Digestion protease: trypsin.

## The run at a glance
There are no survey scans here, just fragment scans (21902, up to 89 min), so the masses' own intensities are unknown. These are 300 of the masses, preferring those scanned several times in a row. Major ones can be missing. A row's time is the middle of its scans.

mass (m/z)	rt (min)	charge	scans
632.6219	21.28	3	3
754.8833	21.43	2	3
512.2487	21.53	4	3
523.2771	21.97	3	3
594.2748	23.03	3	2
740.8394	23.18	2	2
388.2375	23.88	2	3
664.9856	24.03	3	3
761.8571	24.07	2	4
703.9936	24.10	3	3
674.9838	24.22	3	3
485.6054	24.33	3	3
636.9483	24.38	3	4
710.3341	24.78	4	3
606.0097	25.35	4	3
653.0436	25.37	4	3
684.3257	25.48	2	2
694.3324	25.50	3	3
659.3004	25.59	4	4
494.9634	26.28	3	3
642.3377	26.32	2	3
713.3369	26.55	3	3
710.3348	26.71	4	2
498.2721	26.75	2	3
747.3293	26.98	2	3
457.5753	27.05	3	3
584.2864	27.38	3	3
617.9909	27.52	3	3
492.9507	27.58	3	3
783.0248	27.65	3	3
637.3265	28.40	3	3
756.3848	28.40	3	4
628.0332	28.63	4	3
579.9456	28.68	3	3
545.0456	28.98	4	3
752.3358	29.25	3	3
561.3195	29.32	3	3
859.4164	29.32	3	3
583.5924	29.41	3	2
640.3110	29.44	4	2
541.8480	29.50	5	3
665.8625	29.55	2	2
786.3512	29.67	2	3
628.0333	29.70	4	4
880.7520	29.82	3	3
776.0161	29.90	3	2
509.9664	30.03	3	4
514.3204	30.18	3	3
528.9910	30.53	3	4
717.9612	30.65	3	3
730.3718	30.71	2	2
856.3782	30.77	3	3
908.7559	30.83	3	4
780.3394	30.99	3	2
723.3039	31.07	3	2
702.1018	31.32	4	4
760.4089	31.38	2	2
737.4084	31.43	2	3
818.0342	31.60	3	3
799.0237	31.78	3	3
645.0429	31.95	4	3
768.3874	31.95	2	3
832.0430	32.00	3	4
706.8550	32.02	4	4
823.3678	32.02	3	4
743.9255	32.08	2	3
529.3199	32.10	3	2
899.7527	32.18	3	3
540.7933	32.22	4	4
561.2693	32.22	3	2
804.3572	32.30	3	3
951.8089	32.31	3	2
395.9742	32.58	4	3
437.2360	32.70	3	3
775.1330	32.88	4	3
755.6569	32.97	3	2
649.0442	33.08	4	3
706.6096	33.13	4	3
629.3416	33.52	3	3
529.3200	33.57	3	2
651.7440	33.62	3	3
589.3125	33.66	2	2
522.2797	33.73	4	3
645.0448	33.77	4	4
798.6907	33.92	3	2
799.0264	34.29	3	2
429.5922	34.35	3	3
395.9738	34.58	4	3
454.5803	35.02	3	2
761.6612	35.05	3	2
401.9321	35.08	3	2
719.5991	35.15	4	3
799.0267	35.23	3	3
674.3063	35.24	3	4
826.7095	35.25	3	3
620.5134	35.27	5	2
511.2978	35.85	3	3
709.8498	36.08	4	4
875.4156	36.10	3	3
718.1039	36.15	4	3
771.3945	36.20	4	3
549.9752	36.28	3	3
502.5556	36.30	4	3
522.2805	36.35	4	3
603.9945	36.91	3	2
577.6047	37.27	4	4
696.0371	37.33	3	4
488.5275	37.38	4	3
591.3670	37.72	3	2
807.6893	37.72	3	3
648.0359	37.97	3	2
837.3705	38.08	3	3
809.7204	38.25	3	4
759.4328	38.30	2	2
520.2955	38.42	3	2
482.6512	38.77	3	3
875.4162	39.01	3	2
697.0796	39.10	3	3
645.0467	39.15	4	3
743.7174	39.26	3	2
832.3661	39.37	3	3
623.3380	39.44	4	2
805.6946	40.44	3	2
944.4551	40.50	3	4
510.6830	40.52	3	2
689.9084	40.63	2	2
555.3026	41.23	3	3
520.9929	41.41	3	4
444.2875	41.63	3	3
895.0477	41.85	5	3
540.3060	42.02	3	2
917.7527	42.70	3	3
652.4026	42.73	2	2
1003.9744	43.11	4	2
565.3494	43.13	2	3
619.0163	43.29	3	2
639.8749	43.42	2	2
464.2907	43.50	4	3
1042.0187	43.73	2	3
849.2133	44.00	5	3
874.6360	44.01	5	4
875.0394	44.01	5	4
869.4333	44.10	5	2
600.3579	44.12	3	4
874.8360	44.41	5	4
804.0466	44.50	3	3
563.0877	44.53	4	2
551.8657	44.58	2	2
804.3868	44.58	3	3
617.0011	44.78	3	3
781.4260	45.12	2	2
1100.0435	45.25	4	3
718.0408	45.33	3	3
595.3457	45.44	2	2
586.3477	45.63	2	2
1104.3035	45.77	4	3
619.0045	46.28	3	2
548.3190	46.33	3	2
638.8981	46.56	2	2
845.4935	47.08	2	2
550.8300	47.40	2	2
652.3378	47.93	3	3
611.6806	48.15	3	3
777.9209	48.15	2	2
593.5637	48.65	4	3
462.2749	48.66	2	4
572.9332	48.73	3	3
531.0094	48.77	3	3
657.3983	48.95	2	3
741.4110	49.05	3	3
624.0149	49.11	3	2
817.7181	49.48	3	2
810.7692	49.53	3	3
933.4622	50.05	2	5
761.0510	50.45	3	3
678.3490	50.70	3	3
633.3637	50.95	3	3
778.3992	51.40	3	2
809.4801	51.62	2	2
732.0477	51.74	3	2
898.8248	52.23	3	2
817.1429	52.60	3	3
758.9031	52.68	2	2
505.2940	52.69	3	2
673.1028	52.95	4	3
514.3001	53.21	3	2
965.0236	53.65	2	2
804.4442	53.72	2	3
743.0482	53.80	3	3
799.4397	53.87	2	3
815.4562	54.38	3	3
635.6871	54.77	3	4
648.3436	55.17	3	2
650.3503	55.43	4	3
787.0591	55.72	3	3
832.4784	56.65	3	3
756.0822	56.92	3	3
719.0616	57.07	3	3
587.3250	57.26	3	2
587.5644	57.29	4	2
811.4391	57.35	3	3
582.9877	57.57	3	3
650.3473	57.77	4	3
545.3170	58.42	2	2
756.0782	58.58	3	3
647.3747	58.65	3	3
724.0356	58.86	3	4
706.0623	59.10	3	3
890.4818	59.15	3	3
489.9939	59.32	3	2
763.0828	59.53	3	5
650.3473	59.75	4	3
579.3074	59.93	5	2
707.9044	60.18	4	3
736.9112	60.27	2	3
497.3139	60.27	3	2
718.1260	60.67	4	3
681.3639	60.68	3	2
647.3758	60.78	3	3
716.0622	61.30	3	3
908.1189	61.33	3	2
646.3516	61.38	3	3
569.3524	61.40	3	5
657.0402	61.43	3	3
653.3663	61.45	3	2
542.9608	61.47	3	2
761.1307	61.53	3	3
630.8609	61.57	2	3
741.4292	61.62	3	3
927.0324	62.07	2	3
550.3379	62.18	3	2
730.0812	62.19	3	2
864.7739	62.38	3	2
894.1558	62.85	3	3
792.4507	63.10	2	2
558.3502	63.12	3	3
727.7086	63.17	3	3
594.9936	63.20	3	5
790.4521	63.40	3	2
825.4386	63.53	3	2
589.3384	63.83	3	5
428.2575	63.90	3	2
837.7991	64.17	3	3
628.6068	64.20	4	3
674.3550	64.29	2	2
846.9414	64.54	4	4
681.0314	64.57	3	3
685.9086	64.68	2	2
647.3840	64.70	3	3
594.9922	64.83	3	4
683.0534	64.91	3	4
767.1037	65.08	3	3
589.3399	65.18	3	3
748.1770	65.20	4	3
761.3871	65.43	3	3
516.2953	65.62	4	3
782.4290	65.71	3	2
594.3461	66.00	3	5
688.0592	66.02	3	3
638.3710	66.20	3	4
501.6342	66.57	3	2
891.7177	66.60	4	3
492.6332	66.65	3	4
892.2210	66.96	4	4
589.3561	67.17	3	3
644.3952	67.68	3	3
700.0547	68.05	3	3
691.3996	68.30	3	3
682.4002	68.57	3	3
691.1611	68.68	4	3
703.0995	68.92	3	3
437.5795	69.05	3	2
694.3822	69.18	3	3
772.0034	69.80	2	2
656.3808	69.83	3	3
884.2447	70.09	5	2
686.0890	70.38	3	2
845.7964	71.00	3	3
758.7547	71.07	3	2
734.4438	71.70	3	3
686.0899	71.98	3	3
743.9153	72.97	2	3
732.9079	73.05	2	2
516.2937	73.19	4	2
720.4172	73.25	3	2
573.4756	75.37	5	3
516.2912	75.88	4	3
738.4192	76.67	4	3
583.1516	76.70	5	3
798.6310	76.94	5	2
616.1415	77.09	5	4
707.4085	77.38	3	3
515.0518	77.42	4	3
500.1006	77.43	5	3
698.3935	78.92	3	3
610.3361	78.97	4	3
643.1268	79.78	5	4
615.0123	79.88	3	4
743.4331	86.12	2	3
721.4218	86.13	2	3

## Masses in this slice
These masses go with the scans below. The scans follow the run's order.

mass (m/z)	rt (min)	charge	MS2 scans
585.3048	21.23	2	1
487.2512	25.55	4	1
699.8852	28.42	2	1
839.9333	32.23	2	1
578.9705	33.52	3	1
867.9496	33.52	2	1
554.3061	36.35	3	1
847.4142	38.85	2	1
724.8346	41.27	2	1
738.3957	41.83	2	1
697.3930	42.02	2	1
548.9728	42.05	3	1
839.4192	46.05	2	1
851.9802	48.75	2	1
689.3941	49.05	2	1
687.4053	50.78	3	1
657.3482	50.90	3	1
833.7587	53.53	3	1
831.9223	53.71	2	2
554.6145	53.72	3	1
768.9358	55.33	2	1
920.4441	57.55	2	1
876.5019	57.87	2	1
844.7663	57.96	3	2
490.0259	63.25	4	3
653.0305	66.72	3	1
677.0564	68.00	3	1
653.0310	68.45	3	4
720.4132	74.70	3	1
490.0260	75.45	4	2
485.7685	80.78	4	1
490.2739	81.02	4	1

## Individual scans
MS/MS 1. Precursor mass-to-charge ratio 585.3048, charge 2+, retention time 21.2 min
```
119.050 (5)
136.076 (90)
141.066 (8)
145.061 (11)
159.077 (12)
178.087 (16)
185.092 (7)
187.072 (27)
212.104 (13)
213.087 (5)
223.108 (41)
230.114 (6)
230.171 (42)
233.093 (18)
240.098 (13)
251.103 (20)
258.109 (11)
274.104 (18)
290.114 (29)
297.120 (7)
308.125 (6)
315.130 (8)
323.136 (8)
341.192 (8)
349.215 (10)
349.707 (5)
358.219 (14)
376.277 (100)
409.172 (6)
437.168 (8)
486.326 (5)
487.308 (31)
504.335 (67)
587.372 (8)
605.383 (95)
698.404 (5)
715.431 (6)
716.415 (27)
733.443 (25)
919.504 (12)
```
Best candidate: YSGEQTQK[TMT6plex] - 99%
Ion assignments: imm Y at 136.076, SG internal at 145.061, GE-28 internal at 159.077, GE internal at 187.072, QT-18 internal at 212.104, a(2) at 223.108, QT internal at 230.114, tag ion at 230.171, b(2)-18 at 233.093, EQ-18 internal at 240.098, b(2) at 251.103, EQ internal at 258.109, SGE internal at 274.104, b(3)-18 at 290.114, GEQ-18 internal at 297.120, b(3) at 308.125, GEQ internal at 315.130, y(4)-18(2+) at 358.219, y(1) at 376.277, a(4) at 409.172, b(4) at 437.168, y(2)-18 at 486.326, y(2)-17 at 487.308, y(2) at 504.335, y(3)-18 at 587.372, y(3) at 605.383, y(4)-18 at 715.431, y(4)-17 at 716.415, y(4) at 733.443, y(6) at 919.504

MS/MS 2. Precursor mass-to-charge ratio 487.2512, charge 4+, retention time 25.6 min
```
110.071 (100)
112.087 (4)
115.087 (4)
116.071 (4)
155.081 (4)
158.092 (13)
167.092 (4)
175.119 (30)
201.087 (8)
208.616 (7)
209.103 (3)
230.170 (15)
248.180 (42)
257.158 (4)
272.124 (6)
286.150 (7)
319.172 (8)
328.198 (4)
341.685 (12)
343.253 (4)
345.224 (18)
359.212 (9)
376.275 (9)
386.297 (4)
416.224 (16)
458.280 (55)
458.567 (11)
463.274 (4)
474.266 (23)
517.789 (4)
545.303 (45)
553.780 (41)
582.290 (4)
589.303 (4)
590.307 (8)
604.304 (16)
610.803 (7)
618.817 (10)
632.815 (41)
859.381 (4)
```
Best candidate: not identified

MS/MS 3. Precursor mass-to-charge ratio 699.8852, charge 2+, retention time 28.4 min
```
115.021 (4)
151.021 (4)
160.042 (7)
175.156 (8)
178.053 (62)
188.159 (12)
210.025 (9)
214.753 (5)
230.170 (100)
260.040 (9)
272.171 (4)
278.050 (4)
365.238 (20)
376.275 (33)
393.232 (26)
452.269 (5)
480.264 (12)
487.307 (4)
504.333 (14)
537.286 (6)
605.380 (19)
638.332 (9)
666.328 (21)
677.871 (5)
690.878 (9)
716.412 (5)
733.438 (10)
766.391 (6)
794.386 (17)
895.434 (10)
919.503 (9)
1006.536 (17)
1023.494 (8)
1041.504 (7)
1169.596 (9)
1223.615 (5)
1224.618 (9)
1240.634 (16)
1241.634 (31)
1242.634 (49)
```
Compared with scan 1, the neutral mass is about 229.16 Da heavier. Recurring here: scan 1's y(1), y(2), y(3), y(4) and y(6). Shifted by that mass: scan 1's b(2) to 480.264, b(3) to 537.286, b(4) to 666.328.
Best candidate: [TMT6plex]-YSGEQTQK[TMT6plex] - 99%
Ion assignments: tag ion at 230.170, a(1) at 365.238, y(1) at 376.275, b(1) at 393.232, a(2) at 452.269, b(2) at 480.264, y(2)-17 at 487.307, y(2) at 504.333, b(3) at 537.286, y(3) at 605.380, a(4) at 638.332, b(4) at 666.328, precursor-18(2+) at 690.878, y(4)-17 at 716.412, y(4) at 733.438, a(5) at 766.391, b(5) at 794.386, b(6) at 895.434, y(6) at 919.503, y(7) at 1006.536, b(7) at 1023.494

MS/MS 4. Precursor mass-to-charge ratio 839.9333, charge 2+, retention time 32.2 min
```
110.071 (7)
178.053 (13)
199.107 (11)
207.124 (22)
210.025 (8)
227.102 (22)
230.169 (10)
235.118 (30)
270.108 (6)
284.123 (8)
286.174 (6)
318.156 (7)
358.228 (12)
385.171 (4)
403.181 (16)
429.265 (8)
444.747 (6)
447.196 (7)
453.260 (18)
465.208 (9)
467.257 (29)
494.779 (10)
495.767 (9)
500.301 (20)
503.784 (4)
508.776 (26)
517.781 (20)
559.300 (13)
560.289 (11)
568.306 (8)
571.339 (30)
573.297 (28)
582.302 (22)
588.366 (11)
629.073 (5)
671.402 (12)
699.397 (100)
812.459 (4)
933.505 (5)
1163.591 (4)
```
Best candidate: [TMT6plex]-QAAAQPHTEIPEGT - 99%
Ion assignments: imm H at 110.071, PE-28 internal at 199.107, PH-28 internal at 207.124, PE internal at 227.102, tag ion at 230.169, PH internal at 235.118, PEG internal at 284.123, b(1) at 358.228, y(4)-18 at 385.171, y(4) at 403.181, b(2) at 429.265, PHTE internal at 465.208, b(7)(2+) at 467.257, b(3) at 500.301, b(8)-18(2+) at 508.776, b(8)(2+) at 517.781, b(4) at 571.339, b(9)-18(2+) at 573.297, b(9)(2+) at 582.302, a(5) at 671.402, b(5) at 699.397, b(7) at 933.505, b(9) at 1163.591

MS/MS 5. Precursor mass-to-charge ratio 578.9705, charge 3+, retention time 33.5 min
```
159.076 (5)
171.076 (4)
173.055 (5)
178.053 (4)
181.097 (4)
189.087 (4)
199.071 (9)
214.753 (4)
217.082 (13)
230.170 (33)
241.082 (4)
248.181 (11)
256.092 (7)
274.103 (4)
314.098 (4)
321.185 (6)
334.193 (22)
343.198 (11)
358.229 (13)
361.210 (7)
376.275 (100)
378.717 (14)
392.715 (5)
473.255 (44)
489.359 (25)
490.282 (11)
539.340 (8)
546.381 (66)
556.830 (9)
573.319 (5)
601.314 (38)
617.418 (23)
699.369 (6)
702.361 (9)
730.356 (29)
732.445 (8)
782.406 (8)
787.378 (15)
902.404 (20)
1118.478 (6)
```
Best candidate: [TMT6plex]-QDQEGDTDAGLK[TMT6plex] - 99%
Ion assignments: GD internal at 173.055, DT-28 internal at 189.087, DT-18 internal at 199.071, DT internal at 217.082, tag ion at 230.170, GDT-18 internal at 256.092, GDT internal at 274.103, b(1) at 358.229, y(1) at 376.275, b(2) at 473.255, y(2) at 489.359, y(3) at 546.381, a(3) at 573.319, b(3) at 601.314, y(4) at 617.418, a(4) at 702.361, b(4) at 730.356, y(5) at 732.445, b(5) at 787.378, b(6) at 902.404, b(8) at 1118.478

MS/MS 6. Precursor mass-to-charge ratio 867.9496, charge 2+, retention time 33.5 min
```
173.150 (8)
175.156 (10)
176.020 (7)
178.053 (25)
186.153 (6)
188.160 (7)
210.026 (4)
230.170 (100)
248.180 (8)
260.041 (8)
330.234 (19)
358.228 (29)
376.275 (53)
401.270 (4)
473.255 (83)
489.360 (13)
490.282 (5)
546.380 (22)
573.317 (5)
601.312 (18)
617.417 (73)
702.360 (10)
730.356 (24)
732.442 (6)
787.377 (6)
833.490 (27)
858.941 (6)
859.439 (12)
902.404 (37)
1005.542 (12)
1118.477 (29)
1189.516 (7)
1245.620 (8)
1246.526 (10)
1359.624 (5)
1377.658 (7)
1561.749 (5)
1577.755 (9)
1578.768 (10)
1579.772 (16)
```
Same neutral mass as scan 5, in a different charge state and at about the same time. The peaks in common include scan 5's b(5), b(6), b(8), y(1), y(2), y(3), y(4) and y(5).
Best candidate: [TMT6plex]-QDQEGDTDAGLK[TMT6plex] - 99%
Ion assignments: tag ion at 230.170, a(1) at 330.234, b(1) at 358.228, y(1) at 376.275, b(2) at 473.255, y(2) at 489.360, y(3) at 546.380, a(3) at 573.317, b(3) at 601.312, y(4) at 617.417, a(4) at 702.360, b(4) at 730.356, y(5) at 732.442, b(5) at 787.377, y(6) at 833.490, precursor-18(2+) at 858.941, precursor-17(2+) at 859.439, b(6) at 902.404, y(8) at 1005.542, b(8) at 1118.477, b(9) at 1189.516, y(10)-17 at 1245.620, b(10) at 1246.526, b(11) at 1359.624, y(11) at 1377.658

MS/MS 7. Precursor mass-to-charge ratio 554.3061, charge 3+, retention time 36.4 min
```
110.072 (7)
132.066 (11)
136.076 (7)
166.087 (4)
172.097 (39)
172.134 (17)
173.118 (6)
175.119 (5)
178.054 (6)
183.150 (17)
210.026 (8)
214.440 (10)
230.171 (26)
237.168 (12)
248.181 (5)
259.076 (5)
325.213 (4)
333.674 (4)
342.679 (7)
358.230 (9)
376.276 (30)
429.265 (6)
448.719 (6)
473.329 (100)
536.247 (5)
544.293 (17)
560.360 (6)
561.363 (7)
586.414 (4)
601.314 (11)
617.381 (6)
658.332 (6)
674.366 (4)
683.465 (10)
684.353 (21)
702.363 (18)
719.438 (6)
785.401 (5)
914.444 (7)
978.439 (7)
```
Best candidate: [TMT6plex]-QADGTM[Oxidation]EPLPK[TMT6plex] - 99%
Ion assignments: tag ion at 230.171, y(2)(2+) at 237.168, b(1) at 358.230, y(1) at 376.276, b(2) at 429.265, y(2) at 473.329, b(3) at 544.293, y(3) at 586.414, b(4) at 601.314, a(5) at 674.366, y(4) at 683.465, b(5)-18 at 684.353, b(5) at 702.363, b(6)-64 at 785.401, b(7)-64 at 914.444, b(7) at 978.439

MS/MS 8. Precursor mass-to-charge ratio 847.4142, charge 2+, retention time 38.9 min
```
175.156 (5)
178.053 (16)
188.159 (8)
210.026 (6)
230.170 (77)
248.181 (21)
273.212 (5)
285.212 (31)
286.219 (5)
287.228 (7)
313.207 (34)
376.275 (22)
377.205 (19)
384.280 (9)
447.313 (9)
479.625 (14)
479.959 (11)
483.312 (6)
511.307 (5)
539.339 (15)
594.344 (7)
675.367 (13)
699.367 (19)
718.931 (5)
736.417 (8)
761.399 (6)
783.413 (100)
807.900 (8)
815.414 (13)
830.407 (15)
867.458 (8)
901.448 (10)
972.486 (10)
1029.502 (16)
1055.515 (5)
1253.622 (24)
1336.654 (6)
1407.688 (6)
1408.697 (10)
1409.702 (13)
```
Best candidate: [TMT6plex]-M[Oxidation]PTM[Oxidation]AAMC[Carbamidomethyl]YK[TMT6plex] - 99%
Ion assignments: tag ion at 230.170, y(1) at 376.275, b(1) at 377.205, b(3)-64 at 511.307, y(2) at 539.339, y(3) at 699.367, precursor-64(2+) at 815.414, y(4) at 830.407, y(5) at 901.448, y(6) at 972.486, y(7)-64 at 1055.515, y(9)-64 at 1253.622

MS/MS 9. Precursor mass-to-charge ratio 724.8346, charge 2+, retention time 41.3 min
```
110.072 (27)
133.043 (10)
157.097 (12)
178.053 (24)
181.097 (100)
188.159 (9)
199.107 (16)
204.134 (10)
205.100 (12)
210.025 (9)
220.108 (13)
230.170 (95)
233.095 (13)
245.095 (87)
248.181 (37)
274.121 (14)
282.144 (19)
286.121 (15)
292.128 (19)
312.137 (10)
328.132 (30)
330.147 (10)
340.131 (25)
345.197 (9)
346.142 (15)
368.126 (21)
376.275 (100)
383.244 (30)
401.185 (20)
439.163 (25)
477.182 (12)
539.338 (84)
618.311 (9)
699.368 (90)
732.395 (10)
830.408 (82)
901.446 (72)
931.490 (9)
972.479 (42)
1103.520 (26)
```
Against scan 8, this peptide measures about 245.16 Da lighter. Recurring here: scan 8's y(1), y(2), y(3), y(4), y(5) and y(6).
Best candidate: M[Oxidation]PTMAAMC[Carbamidomethyl]YK[TMT6plex] - 95%
Ion assignments: imm C(cam) at 133.043, b(2)-64 at 181.097, PT internal at 199.107, TM-28 internal at 205.100, tag ion at 230.170, TM internal at 233.095, b(2) at 245.095, MAA internal at 274.121, b(3)-64 at 282.144, PTM-18 internal at 312.137, b(3)-18 at 328.132, PTM internal at 330.147, b(3) at 346.142, y(1) at 376.275, PTMA internal at 401.185, b(4) at 477.182, y(2) at 539.338, y(3) at 699.368, y(4) at 830.408, y(5) at 901.446, y(6) at 972.479, y(7) at 1103.520

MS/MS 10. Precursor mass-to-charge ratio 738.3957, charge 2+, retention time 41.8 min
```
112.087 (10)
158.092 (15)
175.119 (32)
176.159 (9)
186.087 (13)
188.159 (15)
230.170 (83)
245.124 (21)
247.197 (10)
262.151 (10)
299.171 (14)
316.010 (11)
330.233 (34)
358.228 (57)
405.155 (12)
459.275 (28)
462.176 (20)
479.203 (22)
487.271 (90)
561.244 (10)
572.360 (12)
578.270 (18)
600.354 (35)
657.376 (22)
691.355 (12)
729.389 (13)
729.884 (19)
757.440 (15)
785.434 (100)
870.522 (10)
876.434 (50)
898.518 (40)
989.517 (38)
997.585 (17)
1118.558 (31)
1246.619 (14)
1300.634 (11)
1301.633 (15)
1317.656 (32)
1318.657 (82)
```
Best candidate: [TMT6plex]-QEIGQIVGC[Carbamidomethyl]SR - 99%
Ion assignments: imm R-17 at 112.087, y(1)-17 at 158.092, y(1) at 175.119, GQ internal at 186.087, tag ion at 230.170, y(2)-17 at 245.124, y(2) at 262.151, IGQ internal at 299.171, a(1) at 330.233, b(1) at 358.228, y(3)-17 at 405.155, a(2) at 459.275, y(4)-17 at 462.176, y(4) at 479.203, b(2) at 487.271, y(5)-17 at 561.244, a(3) at 572.360, y(5) at 578.270, b(3) at 600.354, b(4) at 657.376, y(6) at 691.355, precursor-18(2+) at 729.389, precursor-17(2+) at 729.884, a(5) at 757.440, b(5) at 785.434, a(6) at 870.522, y(8) at 876.434, b(6) at 898.518, y(9) at 989.517, b(7) at 997.585, y(10) at 1118.558

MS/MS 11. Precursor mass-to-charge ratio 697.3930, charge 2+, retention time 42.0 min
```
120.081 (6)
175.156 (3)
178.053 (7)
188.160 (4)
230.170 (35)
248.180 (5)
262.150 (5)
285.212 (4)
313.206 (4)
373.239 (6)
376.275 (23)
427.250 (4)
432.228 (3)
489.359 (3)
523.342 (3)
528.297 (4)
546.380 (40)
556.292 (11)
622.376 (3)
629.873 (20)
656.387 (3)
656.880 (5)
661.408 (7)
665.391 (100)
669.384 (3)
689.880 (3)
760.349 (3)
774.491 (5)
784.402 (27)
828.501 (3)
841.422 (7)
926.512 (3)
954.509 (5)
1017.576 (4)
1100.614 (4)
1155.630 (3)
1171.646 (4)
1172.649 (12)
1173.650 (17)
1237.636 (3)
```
Best candidate: [TMT6plex]-M[Oxidation]NELDGIK[TMT6plex] - 99%
Ion assignments: tag ion at 230.170, y(1) at 376.275, b(2)-64 at 427.250, y(2) at 489.359, y(3) at 546.380, b(3)-64 at 556.292, y(4) at 661.408, precursor-64(2+) at 665.391, y(5) at 774.491, b(5)-64 at 784.402, b(6)-64 at 841.422, b(7)-64 at 954.509, y(7) at 1017.576

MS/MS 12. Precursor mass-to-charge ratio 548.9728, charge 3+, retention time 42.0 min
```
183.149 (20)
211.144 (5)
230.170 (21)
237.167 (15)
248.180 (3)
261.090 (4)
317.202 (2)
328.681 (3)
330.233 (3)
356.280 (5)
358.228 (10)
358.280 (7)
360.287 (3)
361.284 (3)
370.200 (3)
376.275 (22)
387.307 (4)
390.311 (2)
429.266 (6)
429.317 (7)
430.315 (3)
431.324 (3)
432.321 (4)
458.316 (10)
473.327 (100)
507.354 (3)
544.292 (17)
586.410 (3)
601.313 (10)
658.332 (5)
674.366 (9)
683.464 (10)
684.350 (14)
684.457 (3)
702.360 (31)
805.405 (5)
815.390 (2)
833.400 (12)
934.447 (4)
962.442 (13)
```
Against scan 7, this peptide measures about 16.00 Da lighter. Shared peaks include that scan's b(3), b(4), b(5), y(1), y(2), y(2)(2+), y(3) and y(4). Shifted by that mass: that scan's b(7) to 962.442.
Best candidate: [TMT6plex]-QADGTMEPLPK[TMT6plex] - 99%
Ion assignments: PL-28 internal at 183.149, PL internal at 211.144, tag ion at 230.170, y(2)(2+) at 237.167, ME internal at 261.090, a(1) at 330.233, b(1) at 358.228, y(1) at 376.275, b(2) at 429.266, y(2) at 473.327, b(3) at 544.292, y(3) at 586.410, b(4) at 601.313, a(5) at 674.366, y(4) at 683.464, b(5)-18 at 684.350, b(5) at 702.360, a(6) at 805.405, b(6)-18 at 815.390, b(6) at 833.400, a(7) at 934.447, b(7) at 962.442

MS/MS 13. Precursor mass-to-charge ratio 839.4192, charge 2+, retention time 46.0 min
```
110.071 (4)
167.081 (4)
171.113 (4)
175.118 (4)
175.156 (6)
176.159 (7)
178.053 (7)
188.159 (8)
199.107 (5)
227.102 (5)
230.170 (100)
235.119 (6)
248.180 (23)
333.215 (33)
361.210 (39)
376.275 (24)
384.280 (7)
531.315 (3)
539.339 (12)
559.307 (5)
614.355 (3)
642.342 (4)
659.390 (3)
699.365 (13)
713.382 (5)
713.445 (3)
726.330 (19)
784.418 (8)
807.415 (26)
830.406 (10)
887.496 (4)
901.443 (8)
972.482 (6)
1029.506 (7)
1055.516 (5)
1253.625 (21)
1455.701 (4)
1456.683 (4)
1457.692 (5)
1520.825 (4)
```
Compared with scan 8, this peptide measures about 15.99 Da lighter. The peaks in common include scan 8's y(1), y(2), y(3), y(4), y(5) and y(6). Moved by the same mass: that scan's b(1) to 361.210.
Best candidate: [TMT6plex]-MPTM[Oxidation]AAMC[Carbamidomethyl]YK[TMT6plex] - 99%
Ion assignments: tag ion at 230.170, a(1) at 333.215, b(1) at 361.210, y(1) at 376.275, a(3) at 531.315, y(2) at 539.339, b(3) at 559.307, b(4)-64 at 642.342, y(3) at 699.365, b(5)-64 at 713.382, b(6)-64 at 784.418, precursor-64(2+) at 807.415, y(4) at 830.406, y(5) at 901.443, y(6) at 972.482, y(7)-64 at 1055.516, y(9)-64 at 1253.625

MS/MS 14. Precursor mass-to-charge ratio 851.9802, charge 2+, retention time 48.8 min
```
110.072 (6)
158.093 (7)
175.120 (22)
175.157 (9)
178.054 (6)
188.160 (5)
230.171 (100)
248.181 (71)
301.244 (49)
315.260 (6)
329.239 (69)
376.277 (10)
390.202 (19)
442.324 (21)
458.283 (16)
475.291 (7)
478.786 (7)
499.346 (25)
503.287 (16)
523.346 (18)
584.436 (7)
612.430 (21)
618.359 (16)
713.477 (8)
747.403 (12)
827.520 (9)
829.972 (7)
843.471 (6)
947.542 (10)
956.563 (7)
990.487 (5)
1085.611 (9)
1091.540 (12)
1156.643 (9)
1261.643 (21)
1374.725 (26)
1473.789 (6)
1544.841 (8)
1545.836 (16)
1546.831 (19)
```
Best candidate: [TMT6plex]-VIGITNEEAISTAR - 99%
Ion assignments: y(1)-17 at 158.093, y(1) at 175.120, tag ion at 230.171, a(1) at 301.244, b(1) at 329.239, b(2) at 442.324, b(3) at 499.346, a(4) at 584.436, b(4) at 612.430, y(6) at 618.359, b(5) at 713.477, y(7) at 747.403, b(6) at 827.520, precursor-17(2+) at 843.471, b(7) at 956.563, y(9) at 990.487, b(8) at 1085.611, y(10) at 1091.540, b(9) at 1156.643, y(12) at 1261.643, y(13) at 1374.725

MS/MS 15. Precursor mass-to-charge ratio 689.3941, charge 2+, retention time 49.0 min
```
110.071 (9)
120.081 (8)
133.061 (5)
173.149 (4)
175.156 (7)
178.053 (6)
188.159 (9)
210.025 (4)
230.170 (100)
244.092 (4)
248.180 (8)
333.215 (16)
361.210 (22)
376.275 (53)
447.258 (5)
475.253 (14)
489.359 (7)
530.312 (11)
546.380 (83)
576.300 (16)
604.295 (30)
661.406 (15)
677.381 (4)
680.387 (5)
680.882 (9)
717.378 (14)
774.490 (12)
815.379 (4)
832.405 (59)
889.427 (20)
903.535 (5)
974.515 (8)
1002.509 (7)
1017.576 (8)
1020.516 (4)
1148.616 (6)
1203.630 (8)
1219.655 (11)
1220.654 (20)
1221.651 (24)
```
Against scan 11, the neutral mass is about 16.00 Da lighter. Recurring here: scan 11's y(1), y(2), y(3), y(4), y(5) and y(7).
Best candidate: [TMT6plex]-MNELDGIK[TMT6plex] - 99%
Ion assignments: tag ion at 230.170, NE internal at 244.092, a(1) at 333.215, b(1) at 361.210, y(1) at 376.275, a(2) at 447.258, b(2) at 475.253, y(2) at 489.359, y(3) at 546.380, a(3) at 576.300, b(3) at 604.295, y(4) at 661.406, precursor-18(2+) at 680.387, precursor-17(2+) at 680.882, b(4) at 717.378, y(5) at 774.490, b(5)-17 at 815.379, b(5) at 832.405, b(6) at 889.427, y(6) at 903.535, a(7) at 974.515, b(7) at 1002.509, y(7) at 1017.576

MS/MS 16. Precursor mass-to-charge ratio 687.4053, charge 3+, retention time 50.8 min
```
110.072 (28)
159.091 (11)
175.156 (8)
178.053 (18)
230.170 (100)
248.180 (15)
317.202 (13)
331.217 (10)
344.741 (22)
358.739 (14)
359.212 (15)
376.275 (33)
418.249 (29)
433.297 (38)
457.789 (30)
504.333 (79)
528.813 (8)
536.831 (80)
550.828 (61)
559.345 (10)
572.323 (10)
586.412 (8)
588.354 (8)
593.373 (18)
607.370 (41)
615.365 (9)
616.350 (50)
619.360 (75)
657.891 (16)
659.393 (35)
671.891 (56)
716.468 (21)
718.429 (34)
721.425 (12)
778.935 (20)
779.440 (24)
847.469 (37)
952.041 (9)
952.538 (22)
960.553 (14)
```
Best candidate: [TMT6plex]-EK[TMT6plex]PTWLEVDAGK[TMT6plex] - 99%
Ion assignments: imm W at 159.091, tag ion at 230.170, a(1) at 331.217, b(2)(2+) at 358.739, b(1) at 359.212, y(1) at 376.275, y(2) at 433.297, b(4)(2+) at 457.789, y(3) at 504.333, b(5)(2+) at 550.828, b(6)(2+) at 607.370, y(4) at 619.360, b(7)(2+) at 671.891, b(2) at 716.468, y(5) at 718.429, b(8)(2+) at 721.425, b(9)(2+) at 778.935, b(9)(2+) M+1 at 779.440, y(6) at 847.469, y(7) at 960.553

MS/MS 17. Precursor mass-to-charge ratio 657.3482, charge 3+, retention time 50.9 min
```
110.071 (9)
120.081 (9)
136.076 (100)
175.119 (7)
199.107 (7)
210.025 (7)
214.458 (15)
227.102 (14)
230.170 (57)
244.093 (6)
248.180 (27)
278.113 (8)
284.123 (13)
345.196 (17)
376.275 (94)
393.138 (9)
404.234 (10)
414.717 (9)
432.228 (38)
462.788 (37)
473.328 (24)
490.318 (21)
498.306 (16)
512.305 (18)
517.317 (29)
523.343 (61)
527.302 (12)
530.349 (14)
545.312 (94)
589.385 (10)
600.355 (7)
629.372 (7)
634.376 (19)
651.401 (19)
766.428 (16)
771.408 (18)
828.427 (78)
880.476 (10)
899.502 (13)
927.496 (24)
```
Best candidate: [TMT6plex]-DSLPEGVYNDQFK[TMT6plex] - 99%
Ion assignments: imm F at 120.081, imm Y at 136.076, PE-28 internal at 199.107, PE internal at 227.102, tag ion at 230.170, DQ internal at 244.093, YN internal at 278.113, PEG internal at 284.123, b(1) at 345.196, y(1) at 376.275, YND internal at 393.138, a(2) at 404.234, b(2) at 432.228, a(3) at 517.317, y(2) at 523.343, b(3)-18 at 527.302, b(3) at 545.312, y(3)-17 at 634.376, y(3) at 651.401, y(4) at 766.428, b(5) at 771.408, b(6) at 828.427, y(5) at 880.476, a(7) at 899.502, b(7) at 927.496

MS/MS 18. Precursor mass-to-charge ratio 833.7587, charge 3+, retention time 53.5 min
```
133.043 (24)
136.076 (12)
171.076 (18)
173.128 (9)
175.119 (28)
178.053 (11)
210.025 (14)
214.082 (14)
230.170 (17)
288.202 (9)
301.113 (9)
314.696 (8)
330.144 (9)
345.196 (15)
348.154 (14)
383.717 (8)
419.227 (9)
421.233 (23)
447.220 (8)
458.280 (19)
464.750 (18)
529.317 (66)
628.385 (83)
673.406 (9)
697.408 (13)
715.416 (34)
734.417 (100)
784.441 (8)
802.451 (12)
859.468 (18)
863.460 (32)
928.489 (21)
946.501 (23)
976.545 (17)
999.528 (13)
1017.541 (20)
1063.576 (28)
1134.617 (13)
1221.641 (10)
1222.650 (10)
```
Best candidate: [TMT6plex]-DLAVSSGSAC[Carbamidomethyl]TSASLEPSYVLR - 99%
Ion assignments: imm C(cam) at 133.043, imm Y at 136.076, y(1) at 175.119, tag ion at 230.170, y(2) at 288.202, PSY-18 internal at 330.144, b(1) at 345.196, PSY internal at 348.154, PSYV internal at 447.220, b(2) at 458.280, b(3) at 529.317, b(4) at 628.385, b(5)-18 at 697.408, b(5) at 715.416, y(6) at 734.417, b(6)-18 at 784.441, b(6) at 802.451, b(7) at 859.468, y(7) at 863.460, b(8)-18 at 928.489, b(8) at 946.501, y(8) at 976.545, b(9)-18 at 999.528, b(9) at 1017.541, y(9) at 1063.576, y(10) at 1134.617, y(11) at 1221.641, y(11) M+1 at 1222.650

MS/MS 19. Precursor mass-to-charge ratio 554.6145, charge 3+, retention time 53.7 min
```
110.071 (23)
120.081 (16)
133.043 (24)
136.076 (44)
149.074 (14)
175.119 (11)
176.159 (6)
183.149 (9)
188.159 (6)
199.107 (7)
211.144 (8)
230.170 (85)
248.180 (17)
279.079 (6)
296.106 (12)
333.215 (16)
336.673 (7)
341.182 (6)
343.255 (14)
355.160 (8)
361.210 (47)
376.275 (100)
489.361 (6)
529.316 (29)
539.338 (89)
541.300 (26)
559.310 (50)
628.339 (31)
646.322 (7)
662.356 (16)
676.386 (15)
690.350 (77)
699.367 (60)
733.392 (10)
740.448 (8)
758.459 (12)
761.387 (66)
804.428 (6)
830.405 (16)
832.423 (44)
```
Relative to scan 13, this peptide measures about 16.00 Da lighter. Recurring here: scan 13's b(1), b(3), y(1), y(2), y(3) and y(4).
Best candidate: [TMT6plex]-MPTMAAMC[Carbamidomethyl]YK[TMT6plex] - 99%
Ion assignments: imm C(cam) at 133.043, imm Y at 136.076, PT internal at 199.107, tag ion at 230.170, a(1) at 333.215, b(1) at 361.210, y(1) at 376.275, y(2) at 539.338, b(3)-18 at 541.300, b(3) at 559.310, a(4) at 662.356, b(4) at 690.350, y(3) at 699.367, a(5) at 733.392, b(5) at 761.387, a(6) at 804.428, y(4) at 830.405, b(6) at 832.423

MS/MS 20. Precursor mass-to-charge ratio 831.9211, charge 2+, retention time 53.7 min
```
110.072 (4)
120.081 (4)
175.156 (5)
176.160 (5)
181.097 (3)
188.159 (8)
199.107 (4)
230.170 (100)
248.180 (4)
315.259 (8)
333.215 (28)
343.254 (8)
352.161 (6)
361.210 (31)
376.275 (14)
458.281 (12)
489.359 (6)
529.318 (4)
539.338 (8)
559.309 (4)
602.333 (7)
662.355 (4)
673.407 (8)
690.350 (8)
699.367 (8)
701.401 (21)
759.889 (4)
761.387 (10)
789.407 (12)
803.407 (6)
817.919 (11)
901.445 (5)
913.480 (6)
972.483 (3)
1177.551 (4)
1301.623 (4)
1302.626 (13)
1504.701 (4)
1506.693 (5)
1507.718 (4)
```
Best candidate: [TMT6plex]-MPTMAAMC[Carbamidomethyl]YK[TMT6plex] at M+1 - 99%
Ion assignments: tag ion at 230.170, a(1) at 333.215, b(1) at 361.210, y(1) at 376.275, y(2) at 539.338, b(3) at 559.309, a(4) at 662.355, b(4) at 690.350, y(3) at 699.367, b(5) at 761.387, y(5) at 901.445, y(6) at 972.483, y(9) at 1301.623, y(9) M+1 at 1302.626

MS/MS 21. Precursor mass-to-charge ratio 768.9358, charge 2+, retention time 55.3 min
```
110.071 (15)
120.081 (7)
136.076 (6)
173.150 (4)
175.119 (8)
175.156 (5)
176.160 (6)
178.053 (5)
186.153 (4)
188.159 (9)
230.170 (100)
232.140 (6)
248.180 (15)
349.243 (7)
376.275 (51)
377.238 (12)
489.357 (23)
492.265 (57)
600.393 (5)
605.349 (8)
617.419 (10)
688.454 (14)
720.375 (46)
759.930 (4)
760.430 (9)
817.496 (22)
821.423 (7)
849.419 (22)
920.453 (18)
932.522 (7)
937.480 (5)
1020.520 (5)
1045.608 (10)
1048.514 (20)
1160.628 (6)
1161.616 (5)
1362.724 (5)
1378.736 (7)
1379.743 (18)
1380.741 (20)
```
Best candidate: [TMT6plex]-FDLDEAQLK[TMT6plex] - 99%
Ion assignments: imm F at 120.081, tag ion at 230.170, a(1) at 349.243, y(1) at 376.275, b(1) at 377.238, y(2) at 489.357, b(2) at 492.265, y(3)-17 at 600.393, b(3) at 605.349, y(3) at 617.419, y(4) at 688.454, b(4) at 720.375, precursor-18(2+) at 759.930, precursor-17(2+) at 760.430, y(5) at 817.496, a(5) at 821.423, b(5) at 849.419, b(6) at 920.453, y(6) at 932.522, a(7) at 1020.520, y(7) at 1045.608, b(7) at 1048.514, y(8) at 1160.628

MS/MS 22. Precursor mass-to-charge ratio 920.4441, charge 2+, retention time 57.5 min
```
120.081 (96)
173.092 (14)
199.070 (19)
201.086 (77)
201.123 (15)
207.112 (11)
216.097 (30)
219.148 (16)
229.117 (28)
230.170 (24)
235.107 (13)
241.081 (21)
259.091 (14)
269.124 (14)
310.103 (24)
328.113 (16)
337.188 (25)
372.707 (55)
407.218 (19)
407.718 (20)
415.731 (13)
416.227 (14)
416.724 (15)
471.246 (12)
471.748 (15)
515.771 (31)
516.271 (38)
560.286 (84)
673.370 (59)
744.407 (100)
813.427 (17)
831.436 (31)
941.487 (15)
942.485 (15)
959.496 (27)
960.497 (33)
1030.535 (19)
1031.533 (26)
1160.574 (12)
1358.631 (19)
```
Best candidate: [TMT6plex]-SQDLASQAEESFVEA - 90%
Ion assignments: imm F at 120.081, y(2)-18 at 201.086, DL-28 internal at 201.123, SF-28 internal at 207.112, SQ internal at 216.097, DL internal at 229.117, tag ion at 230.170, SF internal at 235.107, EE-18 internal at 241.081, EE internal at 259.091, b(3) at 560.286, b(4) at 673.370, b(5) at 744.407, b(6)-18 at 813.427, b(6) at 831.436, b(7)-18 at 941.487, b(7)-18 M+1 at 942.485, b(7) at 959.496, b(7) M+1 at 960.497, b(8) at 1030.535, b(11)-17 at 1358.631

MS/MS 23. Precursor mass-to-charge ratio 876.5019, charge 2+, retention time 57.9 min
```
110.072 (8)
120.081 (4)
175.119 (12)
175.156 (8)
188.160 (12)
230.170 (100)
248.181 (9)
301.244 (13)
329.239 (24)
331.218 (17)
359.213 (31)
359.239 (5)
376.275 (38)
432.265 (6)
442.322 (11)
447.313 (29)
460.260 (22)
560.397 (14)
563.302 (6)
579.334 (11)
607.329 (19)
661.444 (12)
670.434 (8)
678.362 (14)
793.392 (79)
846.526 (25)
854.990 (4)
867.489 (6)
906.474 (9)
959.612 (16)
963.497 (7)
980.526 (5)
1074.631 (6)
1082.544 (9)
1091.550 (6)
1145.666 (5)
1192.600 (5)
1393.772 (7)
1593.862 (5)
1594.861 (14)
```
Best candidate: [TMT6plex]-ETFADIGQTLAK[TMT6plex] - 99%
Ion assignments: imm F at 120.081, tag ion at 230.170, a(1) at 331.218, b(1) at 359.213, y(1) at 376.275, a(2) at 432.265, y(2) at 447.313, b(2) at 460.260, y(3) at 560.397, a(3) at 579.334, b(3) at 607.329, y(4) at 661.444, b(4) at 678.362, b(5) at 793.392, y(6) at 846.526, precursor-18(2+) at 867.489, b(6) at 906.474, y(7) at 959.612, b(7) at 963.497, y(8) at 1074.631, b(8) at 1091.550, y(9) at 1145.666, b(9) at 1192.600, y(11) at 1393.772

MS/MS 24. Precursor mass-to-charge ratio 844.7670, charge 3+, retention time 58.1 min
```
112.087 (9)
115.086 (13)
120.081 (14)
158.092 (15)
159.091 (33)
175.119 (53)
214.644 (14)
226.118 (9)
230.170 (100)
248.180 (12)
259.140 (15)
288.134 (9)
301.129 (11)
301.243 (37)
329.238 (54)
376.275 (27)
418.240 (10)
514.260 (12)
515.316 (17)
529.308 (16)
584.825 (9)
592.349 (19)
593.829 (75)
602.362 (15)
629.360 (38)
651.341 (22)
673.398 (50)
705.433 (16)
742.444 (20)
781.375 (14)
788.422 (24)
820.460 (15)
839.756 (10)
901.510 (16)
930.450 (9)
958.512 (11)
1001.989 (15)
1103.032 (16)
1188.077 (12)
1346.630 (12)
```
Best candidate: [TMT6plex]-VWNITEGSDDERIDAAIAATR - 99%
Ion assignments: imm R-17 at 112.087, y(1)-17 at 158.092, imm W at 159.091, y(1) at 175.119, tag ion at 230.170, y(2)-17 at 259.140, WN internal at 301.129, a(1) at 301.243, b(1) at 329.238, y(4) at 418.240, DERI internal at 514.260, b(2) at 515.316, y(10)(2+) at 529.308, y(11)-18(2+) at 584.825, y(11)(2+) at 593.829, y(6) at 602.362, b(3) at 629.360, y(12)(2+) at 651.341, y(7) at 673.398, b(4) at 742.444, y(8) at 788.422, y(9) at 901.510, b(14)(2+) at 930.450, b(10) at 1346.630

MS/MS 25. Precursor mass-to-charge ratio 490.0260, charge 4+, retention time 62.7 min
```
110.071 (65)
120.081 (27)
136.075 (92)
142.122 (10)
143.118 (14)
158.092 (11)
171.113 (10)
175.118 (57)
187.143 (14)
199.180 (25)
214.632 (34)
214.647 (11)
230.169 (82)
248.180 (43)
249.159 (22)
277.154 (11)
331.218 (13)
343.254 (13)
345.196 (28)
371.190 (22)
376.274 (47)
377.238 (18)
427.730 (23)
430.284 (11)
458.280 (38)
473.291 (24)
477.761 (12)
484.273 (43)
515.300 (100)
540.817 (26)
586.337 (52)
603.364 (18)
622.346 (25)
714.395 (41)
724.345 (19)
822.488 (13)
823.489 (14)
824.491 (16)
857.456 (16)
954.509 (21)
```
Best candidate: [TMT6plex]-DIGAQYIIIGHSERR - 99%
Ion assignments: imm H at 110.071, imm Y at 136.075, IG-28 internal at 143.118, y(1)-17 at 158.092, IG internal at 171.113, y(1) at 175.118, tag ion at 230.169, YI-28 internal at 249.159, YI internal at 277.154, y(2) at 331.218, b(1) at 345.196, y(6)(2+) at 371.190, y(7)(2+) at 427.730, a(2) at 430.284, b(2) at 458.280, y(8)(2+) at 484.273, b(3) at 515.300, y(9)(2+) at 540.817, b(4) at 586.337, y(10)(2+) at 622.346, b(5) at 714.395, y(6)-17 at 724.345

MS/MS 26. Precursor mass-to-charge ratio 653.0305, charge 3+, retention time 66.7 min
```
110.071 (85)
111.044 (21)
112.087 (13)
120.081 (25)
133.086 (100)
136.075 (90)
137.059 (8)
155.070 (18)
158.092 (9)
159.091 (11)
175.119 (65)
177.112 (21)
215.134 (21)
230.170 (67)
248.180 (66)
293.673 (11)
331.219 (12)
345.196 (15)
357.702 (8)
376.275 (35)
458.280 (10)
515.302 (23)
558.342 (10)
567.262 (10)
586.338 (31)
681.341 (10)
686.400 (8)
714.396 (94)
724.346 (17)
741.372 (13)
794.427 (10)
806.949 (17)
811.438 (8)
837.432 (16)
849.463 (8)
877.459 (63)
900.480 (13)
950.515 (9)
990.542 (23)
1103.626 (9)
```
The same neutral mass as scan 25, in a different charge state, but 4 min later. The peaks in common include scan 25's b(1), b(2), b(3), b(4), b(5), y(1) and y(2).
Best candidate: [TMT6plex]-DIGAQYIIIGHSERR - 99%
Ion assignments: imm H at 110.071, imm R-17 at 112.087, imm Y at 136.075, y(1)-17 at 158.092, y(1) at 175.119, tag ion at 230.170, y(2) at 331.219, b(1) at 345.196, b(2) at 458.280, b(3) at 515.302, a(4) at 558.342, b(4) at 586.338, a(5) at 686.400, b(5) at 714.396, y(6)-17 at 724.346, y(6) at 741.372, y(14)(2+) at 806.949, y(7)-17 at 837.432, a(6) at 849.463, b(6) at 877.459, y(8)-17 at 950.515, b(7) at 990.542, b(8) at 1103.626

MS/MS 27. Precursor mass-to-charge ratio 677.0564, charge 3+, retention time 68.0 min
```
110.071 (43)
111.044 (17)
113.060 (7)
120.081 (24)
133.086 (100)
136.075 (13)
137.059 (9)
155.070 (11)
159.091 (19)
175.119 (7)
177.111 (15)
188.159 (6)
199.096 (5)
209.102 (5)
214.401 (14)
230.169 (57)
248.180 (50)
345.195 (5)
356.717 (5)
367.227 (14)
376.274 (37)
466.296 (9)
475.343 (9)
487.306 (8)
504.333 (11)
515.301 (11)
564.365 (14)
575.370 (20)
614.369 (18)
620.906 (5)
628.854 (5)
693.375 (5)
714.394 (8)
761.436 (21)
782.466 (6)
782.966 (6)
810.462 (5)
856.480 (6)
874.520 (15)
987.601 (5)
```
Best candidate: [TMT6plex]-EGVVFLLWGSHAQK[TMT6plex] - 99%
Ion assignments: imm H at 110.071, imm F at 120.081, imm W at 159.091, tag ion at 230.169, y(4)(2+) at 356.717, y(1) at 376.274, a(3) at 487.306, y(2) at 504.333, b(3) at 515.301, y(3) at 575.370, b(4) at 614.369, b(5) at 761.436, y(6) at 856.480, b(6) at 874.520, b(7) at 987.601

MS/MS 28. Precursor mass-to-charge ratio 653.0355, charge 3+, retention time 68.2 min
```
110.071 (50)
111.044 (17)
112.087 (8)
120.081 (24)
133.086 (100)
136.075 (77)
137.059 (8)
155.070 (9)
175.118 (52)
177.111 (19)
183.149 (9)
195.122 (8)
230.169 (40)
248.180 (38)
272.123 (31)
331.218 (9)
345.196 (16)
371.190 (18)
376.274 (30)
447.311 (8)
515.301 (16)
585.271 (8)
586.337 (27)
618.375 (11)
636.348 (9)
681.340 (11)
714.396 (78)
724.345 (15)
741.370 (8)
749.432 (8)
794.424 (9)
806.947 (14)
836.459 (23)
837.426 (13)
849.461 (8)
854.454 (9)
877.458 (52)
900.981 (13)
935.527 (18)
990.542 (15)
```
The same neutral mass as scan 25, at another charge, but 5 min later. Recurring here: that scan's b(1), b(3), b(4), b(5), y(1), y(2) and y(6)(2+).
Best candidate: [TMT6plex]-DIGAQYIIIGHSERR - 90%
Ion assignments: imm H at 110.071, imm R-17 at 112.087, imm Y at 136.075, y(1) at 175.118, tag ion at 230.169, y(2) at 331.218, b(1) at 345.196, y(6)(2+) at 371.190, b(3) at 515.301, b(4) at 586.337, b(5) at 714.396, y(6)-17 at 724.345, y(6) at 741.370, y(14)(2+) at 806.947, y(7)-17 at 837.426, a(6) at 849.461, y(7) at 854.454, b(6) at 877.458, b(7) at 990.542

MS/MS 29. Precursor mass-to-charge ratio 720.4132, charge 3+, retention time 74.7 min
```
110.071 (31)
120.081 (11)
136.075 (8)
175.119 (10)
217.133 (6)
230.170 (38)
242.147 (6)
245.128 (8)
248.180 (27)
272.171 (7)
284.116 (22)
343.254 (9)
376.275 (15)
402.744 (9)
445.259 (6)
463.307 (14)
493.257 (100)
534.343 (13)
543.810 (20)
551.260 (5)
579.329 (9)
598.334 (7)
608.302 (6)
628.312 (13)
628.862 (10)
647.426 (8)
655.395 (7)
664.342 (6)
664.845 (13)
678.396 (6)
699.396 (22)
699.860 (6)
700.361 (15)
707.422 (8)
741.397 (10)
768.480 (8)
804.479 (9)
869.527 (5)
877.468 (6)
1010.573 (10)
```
Best candidate: [TMT6plex]-NDGRDADELLAILASK[TMT6plex] - 90%
Ion assignments: tag ion at 230.170, y(1) at 376.275, y(2) at 463.307, y(3) at 534.343, y(4) at 647.426, y(11)-17(2+) at 678.396, b(11)(2+) at 700.361

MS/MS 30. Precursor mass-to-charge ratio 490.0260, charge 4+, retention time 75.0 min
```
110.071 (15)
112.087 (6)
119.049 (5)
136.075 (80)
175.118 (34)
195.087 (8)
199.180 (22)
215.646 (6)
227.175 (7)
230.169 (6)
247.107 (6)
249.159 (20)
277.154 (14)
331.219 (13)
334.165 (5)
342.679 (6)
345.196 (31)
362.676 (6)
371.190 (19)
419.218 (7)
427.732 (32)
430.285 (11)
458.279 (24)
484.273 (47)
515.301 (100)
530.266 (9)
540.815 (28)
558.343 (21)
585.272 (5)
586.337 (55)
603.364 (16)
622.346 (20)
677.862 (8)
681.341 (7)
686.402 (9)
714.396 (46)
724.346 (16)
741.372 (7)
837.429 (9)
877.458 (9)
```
Same precursor as scan 25, but 12 min later. Shared peaks include scan 25's b(5), y(1), y(2), y(6)(2+), y(7)(2+), y(8)(2+), y(9)(2+) and y(10)(2+).
Best candidate: [TMT6plex]-DIGAQYIIIGHSERR - 99%
Ion assignments: imm H at 110.071, imm R-17 at 112.087, imm Y at 136.075, y(1) at 175.118, GH internal at 195.087, II-28 internal at 199.180, II internal at 227.175, tag ion at 230.169, YI-28 internal at 249.159, YI internal at 277.154, y(2) at 331.219, y(5)-17(2+) at 334.165, y(5)(2+) at 342.679, b(1) at 345.196, y(6)-17(2+) at 362.676, y(6)(2+) at 371.190, y(7)-17(2+) at 419.218, y(7)(2+) at 427.732, a(2) at 430.285, b(2) at 458.279, y(8)(2+) at 484.273, b(3) at 515.301, y(4)-17 at 530.266, y(9)(2+) at 540.815, a(4) at 558.343, b(4) at 586.337, y(10)(2+) at 622.346, y(11)-17(2+) at 677.862, a(5) at 686.402, b(5) at 714.396, y(6)-17 at 724.346, y(6) at 741.372, y(7)-17 at 837.429, b(6) at 877.458

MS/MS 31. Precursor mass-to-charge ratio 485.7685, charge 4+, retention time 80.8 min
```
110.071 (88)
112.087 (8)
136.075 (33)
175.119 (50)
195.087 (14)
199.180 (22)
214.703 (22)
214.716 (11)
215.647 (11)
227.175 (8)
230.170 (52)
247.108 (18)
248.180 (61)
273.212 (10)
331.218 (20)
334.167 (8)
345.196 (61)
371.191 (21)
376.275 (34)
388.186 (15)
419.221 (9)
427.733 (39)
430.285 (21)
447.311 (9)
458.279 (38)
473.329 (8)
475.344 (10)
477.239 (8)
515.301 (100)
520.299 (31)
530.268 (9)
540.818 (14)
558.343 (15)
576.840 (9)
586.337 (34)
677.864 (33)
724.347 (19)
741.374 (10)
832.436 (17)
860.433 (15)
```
Compared with scan 26, this peptide measures about 17.02 Da lighter. Shared peaks include that scan's b(1), b(2), b(3), b(4), y(1), y(2) and y(6). Moved by the same mass: scan 26's b(6) to 860.433.
Best candidate: [TMT6plex]-DIGAQ[Ammonia-loss]YIIIGHSERR - 75%
Ion assignments: imm H at 110.071, imm R-17 at 112.087, imm Y at 136.075, y(1) at 175.119, GH internal at 195.087, II-28 internal at 199.180, II internal at 227.175, tag ion at 230.170, y(2) at 331.218, y(5)-17(2+) at 334.167, b(1) at 345.196, y(6)(2+) at 371.191, Q[Ammonia-loss]YI internal at 388.186, y(7)-17(2+) at 419.221, y(7)(2+) at 427.733, a(2) at 430.285, b(2) at 458.279, b(3) at 515.301, y(4)-17 at 530.268, y(9)(2+) at 540.818, a(4) at 558.343, b(4) at 586.337, y(11)(2+) at 677.864, y(6)-17 at 724.347, y(6) at 741.374, a(6) at 832.436, b(6) at 860.433

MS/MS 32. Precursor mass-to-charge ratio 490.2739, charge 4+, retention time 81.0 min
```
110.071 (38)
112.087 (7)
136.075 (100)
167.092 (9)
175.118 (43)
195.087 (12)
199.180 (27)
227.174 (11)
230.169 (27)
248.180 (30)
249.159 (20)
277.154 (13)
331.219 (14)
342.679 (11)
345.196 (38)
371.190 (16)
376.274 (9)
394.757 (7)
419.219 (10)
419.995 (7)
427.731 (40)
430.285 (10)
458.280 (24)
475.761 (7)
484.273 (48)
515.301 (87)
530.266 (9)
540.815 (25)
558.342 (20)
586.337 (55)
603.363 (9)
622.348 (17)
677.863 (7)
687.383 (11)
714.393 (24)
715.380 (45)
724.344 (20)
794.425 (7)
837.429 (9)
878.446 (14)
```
Compared with scan 28, this peptide measures about 0.98 Da heavier. Shared peaks include scan 28's b(1), b(3), b(4), y(1), y(2) and y(6)(2+). Moved by the same mass: that scan's b(5) to 715.380, b(6) to 878.446.
Best candidate: [TMT6plex]-DIGAQ[Deamidated]YIIIGHSERR - 75% / [TMT6plex]-DIGAQYIIIGHSERR at M+1 - 25%
A deamidated peptide is hard to tell from a heavier isotope of the unmodified one.
Ion assignments, taking the likeliest candidate: imm H at 110.071, imm R-17 at 112.087, imm Y at 136.075, GH-28 internal at 167.092, y(1) at 175.118, GH internal at 195.087, II-28 internal at 199.180, II internal at 227.174, tag ion at 230.169, YI-28 internal at 249.159, YI internal at 277.154, y(2) at 331.219, y(5)(2+) at 342.679, b(1) at 345.196, y(6)(2+) at 371.190, y(7)-17(2+) at 419.219, y(7)(2+) at 427.731, a(2) at 430.285, b(2) at 458.280, y(8)-17(2+) at 475.761, y(8)(2+) at 484.273, b(3) at 515.301, y(4)-17 at 530.266, y(9)(2+) at 540.815, a(4) at 558.342, b(4) at 586.337, y(10)(2+) at 622.348, y(11)-18(2+) at 677.863, a(5) at 687.383, b(5) at 715.380, y(6)-17 at 724.344, y(7)-17 at 837.429, b(6) at 878.446

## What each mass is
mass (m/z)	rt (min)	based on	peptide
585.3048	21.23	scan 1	YSGEQTQK[TMT6plex]
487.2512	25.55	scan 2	not assigned
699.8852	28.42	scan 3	[TMT6plex]-YSGEQTQK[TMT6plex]
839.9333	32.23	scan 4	[TMT6plex]-QAAAQPHTEIPEGT
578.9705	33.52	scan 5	[TMT6plex]-QDQEGDTDAGLK[TMT6plex]
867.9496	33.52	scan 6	[TMT6plex]-QDQEGDTDAGLK[TMT6plex]
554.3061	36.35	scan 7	[TMT6plex]-QADGTM[Oxidation]EPLPK[TMT6plex]
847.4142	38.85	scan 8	[TMT6plex]-M[Oxidation]PTM[Oxidation]AAMC[Carbamidomethyl]YK[TMT6plex]
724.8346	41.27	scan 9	M[Oxidation]PTMAAMC[Carbamidomethyl]YK[TMT6plex]
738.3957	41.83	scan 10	[TMT6plex]-QEIGQIVGC[Carbamidomethyl]SR
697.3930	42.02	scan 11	[TMT6plex]-M[Oxidation]NELDGIK[TMT6plex]
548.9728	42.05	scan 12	[TMT6plex]-QADGTMEPLPK[TMT6plex]
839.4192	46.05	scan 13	[TMT6plex]-MPTM[Oxidation]AAMC[Carbamidomethyl]YK[TMT6plex]
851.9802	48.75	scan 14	[TMT6plex]-VIGITNEEAISTAR
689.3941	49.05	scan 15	[TMT6plex]-MNELDGIK[TMT6plex]
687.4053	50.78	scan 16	[TMT6plex]-EK[TMT6plex]PTWLEVDAGK[TMT6plex]
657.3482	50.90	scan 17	[TMT6plex]-DSLPEGVYNDQFK[TMT6plex]
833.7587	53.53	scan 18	[TMT6plex]-DLAVSSGSAC[Carbamidomethyl]TSASLEPSYVLR
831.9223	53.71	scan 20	[TMT6plex]-MPTMAAMC[Carbamidomethyl]YK[TMT6plex] at M+1
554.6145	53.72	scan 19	[TMT6plex]-MPTMAAMC[Carbamidomethyl]YK[TMT6plex]
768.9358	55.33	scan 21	[TMT6plex]-FDLDEAQLK[TMT6plex]
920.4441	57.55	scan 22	[TMT6plex]-SQDLASQAEESFVEA
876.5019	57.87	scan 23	[TMT6plex]-ETFADIGQTLAK[TMT6plex]
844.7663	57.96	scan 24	[TMT6plex]-VWNITEGSDDERIDAAIAATR
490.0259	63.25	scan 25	[TMT6plex]-DIGAQYIIIGHSERR
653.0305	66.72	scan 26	[TMT6plex]-DIGAQYIIIGHSERR
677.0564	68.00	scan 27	[TMT6plex]-EGVVFLLWGSHAQK[TMT6plex]
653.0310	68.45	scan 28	[TMT6plex]-DIGAQYIIIGHSERR
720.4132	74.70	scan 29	[TMT6plex]-NDGRDADELLAILASK[TMT6plex]
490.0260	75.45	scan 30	[TMT6plex]-DIGAQYIIIGHSERR
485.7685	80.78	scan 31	[TMT6plex]-DIGAQ[Ammonia-loss]YIIIGHSERR (uncertain)
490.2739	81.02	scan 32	[TMT6plex]-DIGAQ[Deamidated]YIIIGHSERR (uncertain)